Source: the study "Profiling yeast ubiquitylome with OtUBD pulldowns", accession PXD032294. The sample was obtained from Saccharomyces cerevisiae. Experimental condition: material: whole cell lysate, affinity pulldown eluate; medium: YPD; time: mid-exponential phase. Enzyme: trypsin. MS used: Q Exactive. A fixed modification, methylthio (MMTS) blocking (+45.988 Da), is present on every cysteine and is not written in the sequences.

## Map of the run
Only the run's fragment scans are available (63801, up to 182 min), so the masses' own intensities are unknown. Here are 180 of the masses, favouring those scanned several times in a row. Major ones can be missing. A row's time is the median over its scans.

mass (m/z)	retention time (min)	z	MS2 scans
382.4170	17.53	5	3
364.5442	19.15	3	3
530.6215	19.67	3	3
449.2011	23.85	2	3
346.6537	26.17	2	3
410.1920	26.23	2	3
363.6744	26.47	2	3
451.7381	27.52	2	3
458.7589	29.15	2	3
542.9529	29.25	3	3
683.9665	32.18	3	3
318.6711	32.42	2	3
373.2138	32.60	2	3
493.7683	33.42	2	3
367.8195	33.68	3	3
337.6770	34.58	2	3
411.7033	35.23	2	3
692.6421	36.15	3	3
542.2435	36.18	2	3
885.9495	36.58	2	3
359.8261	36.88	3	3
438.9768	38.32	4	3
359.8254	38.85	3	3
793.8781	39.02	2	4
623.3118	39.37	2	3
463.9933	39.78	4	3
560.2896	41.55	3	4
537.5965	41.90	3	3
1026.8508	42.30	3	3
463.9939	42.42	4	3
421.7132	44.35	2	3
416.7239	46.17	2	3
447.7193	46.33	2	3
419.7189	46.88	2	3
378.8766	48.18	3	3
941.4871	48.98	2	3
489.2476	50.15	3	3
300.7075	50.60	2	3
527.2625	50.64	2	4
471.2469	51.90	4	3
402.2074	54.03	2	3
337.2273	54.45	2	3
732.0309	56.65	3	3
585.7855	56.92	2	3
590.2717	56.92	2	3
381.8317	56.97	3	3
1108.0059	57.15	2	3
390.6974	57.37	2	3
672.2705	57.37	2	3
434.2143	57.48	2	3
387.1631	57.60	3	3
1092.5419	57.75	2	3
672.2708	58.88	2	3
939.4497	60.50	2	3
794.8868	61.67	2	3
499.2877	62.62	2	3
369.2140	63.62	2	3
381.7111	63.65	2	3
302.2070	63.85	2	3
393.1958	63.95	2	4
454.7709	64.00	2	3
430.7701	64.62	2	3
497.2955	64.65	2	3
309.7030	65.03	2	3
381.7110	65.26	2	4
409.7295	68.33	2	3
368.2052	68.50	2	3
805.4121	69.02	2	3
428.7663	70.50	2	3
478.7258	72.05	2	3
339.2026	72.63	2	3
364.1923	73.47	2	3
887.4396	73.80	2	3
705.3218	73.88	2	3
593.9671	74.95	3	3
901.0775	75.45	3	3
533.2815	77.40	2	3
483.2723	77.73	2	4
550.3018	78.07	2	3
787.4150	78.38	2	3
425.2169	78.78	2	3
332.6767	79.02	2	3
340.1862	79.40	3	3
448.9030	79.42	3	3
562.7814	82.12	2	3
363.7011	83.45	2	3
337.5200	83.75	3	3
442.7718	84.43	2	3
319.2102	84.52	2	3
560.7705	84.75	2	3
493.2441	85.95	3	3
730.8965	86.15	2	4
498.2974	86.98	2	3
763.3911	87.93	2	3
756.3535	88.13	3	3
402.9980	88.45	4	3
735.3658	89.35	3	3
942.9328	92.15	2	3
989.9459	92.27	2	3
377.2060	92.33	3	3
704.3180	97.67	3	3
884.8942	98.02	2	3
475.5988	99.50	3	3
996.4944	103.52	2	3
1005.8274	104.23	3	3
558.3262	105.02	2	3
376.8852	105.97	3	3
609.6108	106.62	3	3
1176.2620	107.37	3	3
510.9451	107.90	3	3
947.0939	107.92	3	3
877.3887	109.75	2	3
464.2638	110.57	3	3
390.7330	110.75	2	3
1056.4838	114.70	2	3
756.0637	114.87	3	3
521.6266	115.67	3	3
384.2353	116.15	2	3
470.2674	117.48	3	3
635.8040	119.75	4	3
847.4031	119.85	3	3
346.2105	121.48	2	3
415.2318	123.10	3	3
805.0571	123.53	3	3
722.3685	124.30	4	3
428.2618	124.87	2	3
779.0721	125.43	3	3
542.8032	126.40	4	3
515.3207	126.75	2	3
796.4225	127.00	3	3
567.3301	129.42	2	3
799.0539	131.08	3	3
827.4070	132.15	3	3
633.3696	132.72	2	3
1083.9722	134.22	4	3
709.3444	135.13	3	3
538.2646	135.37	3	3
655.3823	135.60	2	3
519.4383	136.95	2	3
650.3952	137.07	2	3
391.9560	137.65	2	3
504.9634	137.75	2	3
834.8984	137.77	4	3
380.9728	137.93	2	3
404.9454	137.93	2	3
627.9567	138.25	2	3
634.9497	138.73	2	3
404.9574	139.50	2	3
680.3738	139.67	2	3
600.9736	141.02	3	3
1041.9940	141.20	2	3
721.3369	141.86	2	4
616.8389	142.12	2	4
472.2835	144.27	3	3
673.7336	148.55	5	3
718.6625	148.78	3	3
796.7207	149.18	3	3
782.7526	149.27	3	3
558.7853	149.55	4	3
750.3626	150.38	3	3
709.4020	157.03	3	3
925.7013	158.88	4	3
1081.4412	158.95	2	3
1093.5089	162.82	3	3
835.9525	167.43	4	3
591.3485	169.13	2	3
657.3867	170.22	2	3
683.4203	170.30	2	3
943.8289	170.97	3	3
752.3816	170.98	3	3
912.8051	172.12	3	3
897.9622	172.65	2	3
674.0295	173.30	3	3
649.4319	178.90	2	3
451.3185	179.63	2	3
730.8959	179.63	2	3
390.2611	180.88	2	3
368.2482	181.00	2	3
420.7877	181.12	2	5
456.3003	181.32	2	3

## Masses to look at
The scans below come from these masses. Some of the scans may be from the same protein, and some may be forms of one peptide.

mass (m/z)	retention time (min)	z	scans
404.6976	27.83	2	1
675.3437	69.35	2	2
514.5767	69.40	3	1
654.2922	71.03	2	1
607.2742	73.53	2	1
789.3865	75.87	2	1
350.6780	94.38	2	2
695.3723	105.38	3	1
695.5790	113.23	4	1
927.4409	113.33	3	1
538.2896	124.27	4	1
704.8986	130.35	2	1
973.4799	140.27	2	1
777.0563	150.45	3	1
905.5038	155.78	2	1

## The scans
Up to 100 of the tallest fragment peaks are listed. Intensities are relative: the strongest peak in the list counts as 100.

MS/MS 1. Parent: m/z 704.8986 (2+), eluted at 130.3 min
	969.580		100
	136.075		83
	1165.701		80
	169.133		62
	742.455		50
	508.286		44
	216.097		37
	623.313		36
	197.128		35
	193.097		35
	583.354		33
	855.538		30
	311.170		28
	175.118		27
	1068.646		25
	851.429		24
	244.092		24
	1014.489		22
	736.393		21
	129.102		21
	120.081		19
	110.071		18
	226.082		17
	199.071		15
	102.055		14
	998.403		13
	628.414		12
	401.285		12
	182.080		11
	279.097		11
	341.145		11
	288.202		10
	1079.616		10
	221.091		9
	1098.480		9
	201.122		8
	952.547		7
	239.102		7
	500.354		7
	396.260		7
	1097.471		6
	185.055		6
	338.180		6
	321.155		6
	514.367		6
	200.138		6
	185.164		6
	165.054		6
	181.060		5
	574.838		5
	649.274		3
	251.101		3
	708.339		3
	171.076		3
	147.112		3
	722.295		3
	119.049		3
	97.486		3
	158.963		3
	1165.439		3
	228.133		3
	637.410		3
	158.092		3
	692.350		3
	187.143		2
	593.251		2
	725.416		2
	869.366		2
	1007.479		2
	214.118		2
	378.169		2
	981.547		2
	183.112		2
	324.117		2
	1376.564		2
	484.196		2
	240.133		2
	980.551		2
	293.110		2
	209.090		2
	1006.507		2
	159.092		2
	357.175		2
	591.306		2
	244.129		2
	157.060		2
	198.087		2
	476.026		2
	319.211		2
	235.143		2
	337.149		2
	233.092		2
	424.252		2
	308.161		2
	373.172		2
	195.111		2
Matched peaks: {"y8": 969.580, "y10": 1165.701, "internal PV-CO": 169.133, "y6": 742.455, "a2": 216.097, "internal PV": 197.128, "y10^2": 583.354, "y7": 855.538, "internal PVN": 311.170, "y1": 175.118, "y9": 1068.646, "b2": 244.092, "b2-H2O": 226.082, "immonium E": 102.055, "y5": 628.414, "y3": 401.285, "b3": 341.145, "y2": 288.202, "y8-NH3": 952.547, "y4": 514.367, "internal NI-CO": 200.138, "y10-NH3^2": 574.838, "internal NI": 228.133, "y1-NH3": 158.092, "internal VN": 214.118, "b3-NH3": 324.117, "internal PVNI": 424.252}
What it could be:
1. NEPVNINNLLLR (secure, 99%)
Protein: Phospholipid-transporting ATPase DNF2 (DNF2, Q12675)

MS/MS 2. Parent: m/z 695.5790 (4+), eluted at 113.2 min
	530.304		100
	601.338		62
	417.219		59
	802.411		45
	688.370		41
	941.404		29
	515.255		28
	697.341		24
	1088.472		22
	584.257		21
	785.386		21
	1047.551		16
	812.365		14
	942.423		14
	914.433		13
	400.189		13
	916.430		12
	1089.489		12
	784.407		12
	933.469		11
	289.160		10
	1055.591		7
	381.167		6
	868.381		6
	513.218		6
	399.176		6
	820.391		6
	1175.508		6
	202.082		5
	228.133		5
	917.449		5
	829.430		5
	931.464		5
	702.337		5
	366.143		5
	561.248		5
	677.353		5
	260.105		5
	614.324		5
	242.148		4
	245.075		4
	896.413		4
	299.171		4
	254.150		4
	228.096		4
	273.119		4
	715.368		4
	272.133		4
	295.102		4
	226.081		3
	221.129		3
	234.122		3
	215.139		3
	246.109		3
Matched peaks: {"y4": 530.304, "y5": 601.338, "y3": 417.219, "y7": 802.411, "y6": 688.370, "b8": 941.404, "b6": 697.341, "b9": 1088.472, "b5": 584.257, "y7-NH3": 785.386, "b7": 812.365, "y8-NH3": 914.433, "y3-NH3": 400.189, "y7-H2O": 784.407, "y2": 289.160, "b3-H2O": 381.167, "b15^2": 868.381, "b4": 513.218, "b3": 399.176, "b10": 1175.508, "internal NS": 202.082, "y8": 931.464, "internal LQ": 242.148, "internal DE": 245.075, "internal NAI": 299.171, "internal NSA": 273.119, "y2-NH3": 272.133, "a2": 234.122}
What it could be:
1. NFHNAIDEFSTKEDSLENSALQNR (secure, 99%)
Protein: Phospholipid-transporting ATPase DNF2 (DNF2, Q12675)

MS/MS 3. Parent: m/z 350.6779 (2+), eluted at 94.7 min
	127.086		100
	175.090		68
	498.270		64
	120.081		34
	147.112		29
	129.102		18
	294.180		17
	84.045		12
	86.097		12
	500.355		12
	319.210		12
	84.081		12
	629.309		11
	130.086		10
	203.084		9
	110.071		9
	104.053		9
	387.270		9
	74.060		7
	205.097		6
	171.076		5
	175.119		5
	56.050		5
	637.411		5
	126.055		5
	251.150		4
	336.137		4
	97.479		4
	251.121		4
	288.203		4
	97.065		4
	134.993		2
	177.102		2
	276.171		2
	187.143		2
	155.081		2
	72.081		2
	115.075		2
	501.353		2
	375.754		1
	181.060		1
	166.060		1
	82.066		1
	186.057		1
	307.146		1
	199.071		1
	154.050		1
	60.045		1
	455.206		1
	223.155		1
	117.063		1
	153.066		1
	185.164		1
Matched peaks: -
What it could be: unidentified

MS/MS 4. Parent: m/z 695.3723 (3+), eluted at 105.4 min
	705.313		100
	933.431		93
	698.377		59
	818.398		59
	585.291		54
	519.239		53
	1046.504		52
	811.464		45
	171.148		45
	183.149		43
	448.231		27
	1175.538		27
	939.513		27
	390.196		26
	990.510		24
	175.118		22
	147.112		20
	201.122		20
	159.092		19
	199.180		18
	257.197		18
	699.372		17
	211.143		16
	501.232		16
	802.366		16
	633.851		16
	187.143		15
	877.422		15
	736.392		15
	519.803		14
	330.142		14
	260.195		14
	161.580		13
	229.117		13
Matched peaks: {"y5": 705.313, "y7": 933.431, "y6": 818.398, "y4": 519.239, "y8": 1046.504, "internal PI-CO": 183.149, "y9": 1175.538, "y3": 390.196, "y1": 147.112, "internal LD-CO": 201.122, "immonium W": 159.092, "b2": 257.197, "internal PI": 211.143, "y4-H2O": 501.232, "b11^2": 633.851, "b9^2": 519.803, "internal NSQ": 330.142, "internal LD": 229.117}
What it could be:
1. KKPILNSQELDIWENEK (secure, 99%)
Protein: Type 2A phosphatase activator TIP41 (TIP41, Q12199)

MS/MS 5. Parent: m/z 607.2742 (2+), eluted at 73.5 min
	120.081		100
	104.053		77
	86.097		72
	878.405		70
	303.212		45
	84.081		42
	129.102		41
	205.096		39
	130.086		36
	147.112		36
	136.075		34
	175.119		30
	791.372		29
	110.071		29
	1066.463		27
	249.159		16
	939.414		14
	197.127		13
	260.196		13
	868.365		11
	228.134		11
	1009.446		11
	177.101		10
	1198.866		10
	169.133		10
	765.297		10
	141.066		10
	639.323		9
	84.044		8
Matched peaks: {"immonium F": 120.081, "immonium M": 104.053, "immonium L/I": 86.097, "y8": 878.405, "immonium K-NH3": 84.081, "y1-H2O": 129.102, "b2": 205.096, "y1-NH3": 130.086, "y1": 147.112, "y7": 791.372, "y10": 1066.463, "y2": 260.196, "y9": 1009.446, "a2": 177.101, "immonium E-H2O": 84.044}
What it could be:
1. FGMSGSEEELK (secure, 99%)
Protein: Phospholipid-transporting ATPase DNF2 (DNF2, Q12675)

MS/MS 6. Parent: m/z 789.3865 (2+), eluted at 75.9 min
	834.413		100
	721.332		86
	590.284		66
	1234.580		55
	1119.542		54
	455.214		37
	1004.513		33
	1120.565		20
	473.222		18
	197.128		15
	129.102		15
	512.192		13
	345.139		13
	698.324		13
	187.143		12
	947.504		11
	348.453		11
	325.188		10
Matched peaks: {"y9": 1119.542, "y8": 1004.513, "b3": 345.139, "y7": 947.504}
What it could be:
1. TDQLDGETDWKLR at M+1 (probable, 90%)
Protein: Phospholipid-transporting ATPase NEO1 (NEO1, P40527)

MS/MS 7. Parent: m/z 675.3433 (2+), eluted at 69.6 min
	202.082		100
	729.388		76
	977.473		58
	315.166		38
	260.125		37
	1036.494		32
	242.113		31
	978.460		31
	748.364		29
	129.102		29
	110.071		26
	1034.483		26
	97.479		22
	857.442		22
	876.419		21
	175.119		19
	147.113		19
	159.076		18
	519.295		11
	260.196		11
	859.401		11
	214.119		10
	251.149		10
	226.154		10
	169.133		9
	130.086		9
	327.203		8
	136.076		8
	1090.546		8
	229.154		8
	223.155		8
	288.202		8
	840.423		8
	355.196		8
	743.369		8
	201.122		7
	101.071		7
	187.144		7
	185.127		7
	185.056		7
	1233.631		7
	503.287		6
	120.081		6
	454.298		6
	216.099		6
Matched peaks: {"y8": 977.473, "b3": 260.125, "b3-H2O": 242.113, "y6": 748.364, "y1-H2O": 129.102, "y7": 876.419, "y1": 147.113, "b2": 159.076, "y4": 519.295, "y2": 260.196, "y7-NH3": 859.401, "y1-NH3": 130.086, "y9": 1090.546, "b4-H2O": 355.196, "immonium Q": 101.071}
What it could be:
1. TGTLTQNDMQLK (secure, 99%)
Protein: Phospholipid-transporting ATPase NEO1 (NEO1, P40527)

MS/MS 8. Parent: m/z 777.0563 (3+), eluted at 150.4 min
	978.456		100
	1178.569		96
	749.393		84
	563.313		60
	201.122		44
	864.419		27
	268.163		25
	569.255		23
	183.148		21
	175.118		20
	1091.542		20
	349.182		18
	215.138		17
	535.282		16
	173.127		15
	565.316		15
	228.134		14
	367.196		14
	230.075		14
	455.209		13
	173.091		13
Matched peaks: {"y8": 978.456, "y10": 1178.569, "y6": 749.393, "y5": 563.313, "internal SI": 201.122, "y7": 864.419, "b3-H2O": 268.163, "internal PLEDN": 569.255, "y1": 175.118, "y9": 1091.542, "y3": 349.182, "internal TL": 215.138, "internal SI-CO": 173.127, "internal IN": 228.134, "internal DN": 230.075, "internal PLED": 455.209, "b2": 173.091}
What it could be:
1. ATLPLEDNPSISINDWTISSR (probable, 90%)
Protein: Type 2A phosphatase activator TIP41 (TIP41, Q12199)

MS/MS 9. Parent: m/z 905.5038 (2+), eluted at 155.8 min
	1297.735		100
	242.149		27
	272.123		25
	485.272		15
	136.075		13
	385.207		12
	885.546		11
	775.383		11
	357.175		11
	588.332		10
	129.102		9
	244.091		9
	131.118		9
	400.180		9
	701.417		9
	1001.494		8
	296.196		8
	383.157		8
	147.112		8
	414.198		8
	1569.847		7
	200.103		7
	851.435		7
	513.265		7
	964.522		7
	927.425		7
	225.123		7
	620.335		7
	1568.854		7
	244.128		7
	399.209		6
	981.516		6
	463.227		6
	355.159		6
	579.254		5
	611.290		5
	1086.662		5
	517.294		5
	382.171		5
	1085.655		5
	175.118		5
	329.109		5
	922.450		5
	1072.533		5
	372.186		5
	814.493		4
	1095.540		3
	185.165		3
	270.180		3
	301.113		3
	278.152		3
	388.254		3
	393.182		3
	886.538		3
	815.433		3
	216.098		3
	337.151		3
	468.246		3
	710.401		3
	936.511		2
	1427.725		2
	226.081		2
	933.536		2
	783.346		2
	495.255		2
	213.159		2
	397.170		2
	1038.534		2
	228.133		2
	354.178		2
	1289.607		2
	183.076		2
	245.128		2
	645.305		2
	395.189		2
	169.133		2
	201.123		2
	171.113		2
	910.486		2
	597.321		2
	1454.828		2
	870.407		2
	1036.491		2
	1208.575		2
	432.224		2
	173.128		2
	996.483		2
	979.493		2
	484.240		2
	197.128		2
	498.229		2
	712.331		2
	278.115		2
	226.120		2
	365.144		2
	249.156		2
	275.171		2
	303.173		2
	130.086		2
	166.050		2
Matched peaks: {"y13": 1297.735, "b2": 242.149, "internal DGV": 272.123, "a5": 485.272, "internal LAEA": 385.207, "y9": 885.546, "b3": 357.175, "y6": 588.332, "y1-H2O": 129.102, "internal QDGV": 400.180, "y7": 701.417, "y1": 147.112, "b4": 414.198, "y16+i": 1569.847, "b5": 513.265, "b2-NH3": 225.123, "y16": 1568.854, "y11+i": 1086.662, "y5": 517.294, "y11": 1085.655, "y8": 814.493, "internal QDG": 301.113, "y4": 388.254, "b5-H2O": 495.255, "b4-NH3": 397.170, "internal PDSIAL": 597.321, "internal PDSIA": 484.240, "y1-NH3": 130.086}
What it could be:
1. LQDGVPDSIALLAEAGIK (secure, 99%)
Protein: Phospholipid-transporting ATPase DNF2 (DNF2, Q12675)

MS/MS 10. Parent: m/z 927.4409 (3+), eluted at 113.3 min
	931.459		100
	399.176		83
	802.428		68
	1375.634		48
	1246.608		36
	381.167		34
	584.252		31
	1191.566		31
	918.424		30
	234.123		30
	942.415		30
Matched peaks: {"y8": 931.459, "b3": 399.176, "y7": 802.428, "y12": 1375.634, "y11": 1246.608, "b3-H2O": 381.167, "b5": 584.252, "a2": 234.123}
What it could be:
1. NFHNAIDEFSTKEDSLENSALQNR at M+1 (probable, 90%)
Protein: Phospholipid-transporting ATPase DNF2 (DNF2, Q12675)

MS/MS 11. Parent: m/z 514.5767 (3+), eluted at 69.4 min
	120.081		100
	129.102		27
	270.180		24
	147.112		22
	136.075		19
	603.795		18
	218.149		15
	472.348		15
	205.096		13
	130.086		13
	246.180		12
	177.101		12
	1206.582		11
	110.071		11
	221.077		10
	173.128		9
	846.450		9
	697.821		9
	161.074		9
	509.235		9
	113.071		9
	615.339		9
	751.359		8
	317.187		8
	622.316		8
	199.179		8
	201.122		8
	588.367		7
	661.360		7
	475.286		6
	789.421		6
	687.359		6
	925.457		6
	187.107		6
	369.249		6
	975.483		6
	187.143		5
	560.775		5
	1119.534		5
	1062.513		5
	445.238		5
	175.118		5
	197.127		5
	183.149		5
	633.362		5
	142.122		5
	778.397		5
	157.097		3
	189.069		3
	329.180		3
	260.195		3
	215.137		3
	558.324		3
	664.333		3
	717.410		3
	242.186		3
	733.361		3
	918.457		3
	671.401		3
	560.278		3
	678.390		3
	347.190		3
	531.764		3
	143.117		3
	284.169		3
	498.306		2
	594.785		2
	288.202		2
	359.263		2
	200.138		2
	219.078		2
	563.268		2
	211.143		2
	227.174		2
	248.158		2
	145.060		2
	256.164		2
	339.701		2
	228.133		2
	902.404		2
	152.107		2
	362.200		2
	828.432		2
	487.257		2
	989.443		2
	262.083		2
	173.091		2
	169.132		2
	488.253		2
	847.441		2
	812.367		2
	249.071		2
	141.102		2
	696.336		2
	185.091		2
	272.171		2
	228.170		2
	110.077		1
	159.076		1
Against scan 5, the neutral mass is about 328.17 Da heavier. The peaks in common include scan 5's b2 and y1. Shifted by that mass: that scan's y2 to 588.367 (y5 here), y7 to 1119.534 (y10 here), y8 to 1206.582 (y11 here).
Matched peaks: {"immonium F": 120.081, "y1-H2O": 129.102, "y1": 147.112, "y11^2": 603.795, "y2": 218.149, "b2": 205.096, "y1-NH3": 130.086, "a2": 177.101, "y11": 1206.582, "y7": 846.450, "y13^2": 697.821, "internal GM-CO": 161.074, "y2-NH3": 201.122, "y5": 588.367, "y4": 475.286, "y8": 975.483, "y10": 1119.534, "y9": 1062.513, "internal GM": 189.069, "y3-H2O": 329.180, "y6": 717.410, "internal LK": 242.186, "y10^2": 560.278, "y3": 347.190, "y9^2": 531.764, "y11-H2O^2": 594.785, "y2-H2O": 200.138, "internal MS": 219.078, "internal SG": 145.060, "y7-H2O": 828.432, "y8^2": 488.253}
What it could be:
1. FGMSGSEEELKEAK (secure, 99%)
Protein: Phospholipid-transporting ATPase DNF2 (DNF2, Q12675)

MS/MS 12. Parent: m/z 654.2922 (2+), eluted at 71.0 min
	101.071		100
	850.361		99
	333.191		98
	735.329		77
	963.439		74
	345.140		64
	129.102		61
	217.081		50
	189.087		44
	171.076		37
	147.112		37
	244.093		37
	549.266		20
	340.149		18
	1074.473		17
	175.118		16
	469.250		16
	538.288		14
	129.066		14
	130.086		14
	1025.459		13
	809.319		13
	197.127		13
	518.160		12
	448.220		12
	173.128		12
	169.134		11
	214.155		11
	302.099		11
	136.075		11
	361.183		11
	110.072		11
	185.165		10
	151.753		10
Matched peaks: {"immonium Q": 101.071, "y7": 850.361, "y2": 333.191, "y6": 735.329, "y8": 963.439, "b3": 345.140, "y1-H2O": 129.102, "b2": 217.081, "a2": 189.087, "y1": 147.112, "internal DQ": 244.093, "y4": 549.266, "y9-NH3": 1074.473, "y1-NH3": 130.086, "y3": 448.220, "internal DGE": 302.099}
What it could be:
1. TDQLDGETDWK (secure, 99%)
Protein: Phospholipid-transporting ATPase NEO1 (NEO1, P40527)

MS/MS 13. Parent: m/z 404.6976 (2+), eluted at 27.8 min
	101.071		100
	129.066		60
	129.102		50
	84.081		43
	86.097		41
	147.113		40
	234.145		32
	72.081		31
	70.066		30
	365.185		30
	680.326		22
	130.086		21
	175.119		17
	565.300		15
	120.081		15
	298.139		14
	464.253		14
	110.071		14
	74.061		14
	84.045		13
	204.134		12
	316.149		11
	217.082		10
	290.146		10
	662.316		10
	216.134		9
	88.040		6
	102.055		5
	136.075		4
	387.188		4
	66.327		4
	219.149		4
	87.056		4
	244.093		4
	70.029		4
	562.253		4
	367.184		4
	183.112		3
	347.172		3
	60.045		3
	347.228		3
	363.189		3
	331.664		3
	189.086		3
Matched peaks: {"a2": 101.071, "b2": 129.066, "y1-H2O": 129.102, "immonium K-NH3": 84.081, "y1": 147.113, "y2": 234.145, "immonium V": 72.081, "y3": 365.185, "y6": 680.326, "y1-NH3": 130.086, "y5": 565.300, "internal DTV-H2O": 298.139, "y4": 464.253, "immonium T": 74.061, "internal DTV": 316.149, "internal DT": 217.082, "y6-H2O": 662.316, "y2-H2O": 216.134, "immonium D": 88.040, "internal ADTV": 387.188, "b3": 244.093, "y7-H2O^2": 367.184, "y3-H2O": 347.172, "immonium S": 60.045, "y6-H2O^2": 331.664, "internal DT-CO": 189.086}
What it could be:
1. GADTVMSK (secure, 99%)
Protein: Phospholipid-transporting ATPase NEO1 (NEO1, P40527)

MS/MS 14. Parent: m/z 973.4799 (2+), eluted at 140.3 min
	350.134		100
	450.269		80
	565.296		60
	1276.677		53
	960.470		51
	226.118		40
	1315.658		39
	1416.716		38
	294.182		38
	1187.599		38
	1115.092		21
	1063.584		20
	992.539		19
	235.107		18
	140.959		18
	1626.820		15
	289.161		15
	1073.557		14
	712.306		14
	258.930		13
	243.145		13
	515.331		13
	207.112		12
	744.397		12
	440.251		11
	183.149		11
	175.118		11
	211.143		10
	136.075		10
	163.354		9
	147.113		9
Matched peaks: {"y8": 960.470, "y11": 1315.658, "y12": 1416.716, "y10": 1187.599, "y2": 289.161, "y9": 1073.557, "y4": 515.331, "y6": 744.397, "internal PLTQ": 440.251, "y1": 175.118}
What it could be:
1. VACPLTQNLSENDLINR (secure, 99%)
Protein: Phospholipid-transporting ATPase NEO1 (NEO1, P40527)

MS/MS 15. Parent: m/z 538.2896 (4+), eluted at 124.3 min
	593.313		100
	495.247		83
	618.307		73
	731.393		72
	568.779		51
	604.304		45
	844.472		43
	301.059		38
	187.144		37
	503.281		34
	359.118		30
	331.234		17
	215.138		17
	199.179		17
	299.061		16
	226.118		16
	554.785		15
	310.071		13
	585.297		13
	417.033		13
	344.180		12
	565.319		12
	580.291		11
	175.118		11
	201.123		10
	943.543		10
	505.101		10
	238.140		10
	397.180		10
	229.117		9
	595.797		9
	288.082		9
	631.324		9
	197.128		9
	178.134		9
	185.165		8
Matched peaks: {"b5": 593.313, "b9^2": 495.247, "y6": 618.307, "y7": 731.393, "b10^2": 568.779, "b11^2": 604.304, "y8": 844.472, "y5": 503.281, "internal DGDA": 359.118, "y3": 331.234, "internal PQ": 226.118, "a5": 565.319, "internal ID-CO": 201.123, "y9": 943.543, "internal PQGN": 397.180, "internal ID": 229.117, "internal DGD": 288.082}
What it could be:
1. REHGLPQGNFAVIIDGDALK (probable, 90%)
Protein: Phospholipid-transporting ATPase DNF2 (DNF2, Q12675)

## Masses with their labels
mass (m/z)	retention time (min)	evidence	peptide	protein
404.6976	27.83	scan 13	GADTVMSK	NEO1
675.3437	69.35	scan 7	TGTLTQNDMQLK	NEO1
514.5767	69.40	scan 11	FGMSGSEEELKEAK	DNF2
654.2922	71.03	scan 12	TDQLDGETDWK	NEO1
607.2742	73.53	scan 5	FGMSGSEEELK	DNF2
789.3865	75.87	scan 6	TDQLDGETDWKLR at M+1	NEO1
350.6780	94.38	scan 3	no label	-
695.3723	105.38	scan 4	KKPILNSQELDIWENEK	TIP41
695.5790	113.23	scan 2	NFHNAIDEFSTKEDSLENSALQNR	DNF2
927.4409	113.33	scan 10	NFHNAIDEFSTKEDSLENSALQNR at M+1	DNF2
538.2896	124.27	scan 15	REHGLPQGNFAVIIDGDALK	DNF2
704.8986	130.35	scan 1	NEPVNINNLLLR	DNF2
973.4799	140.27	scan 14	VACPLTQNLSENDLINR	NEO1
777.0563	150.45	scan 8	ATLPLEDNPSISINDWTISSR	TIP41
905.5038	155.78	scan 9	LQDGVPDSIALLAEAGIK	DNF2

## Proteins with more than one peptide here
- Scans 1, 2, 5, 9, 10, 11 and 15: 6 peptides of Phospholipid-transporting ATPase DNF2 (DNF2, Q12675). These scans cover residues 178-201, 542-553, 1010-1027 and 1088-1121 of its 1612 residues.
- Scans 4 and 8: 2 peptides of Type 2A phosphatase activator TIP41 (TIP41, Q12199). These scans cover residues 82-119 of its 356 residues.
- Scans 6, 7, 12, 13 and 14: 5 peptides of Phospholipid-transporting ATPase NEO1 (NEO1, P40527). These scans cover residues 304-333, 505-516 and 665-672 of its 1151 residues.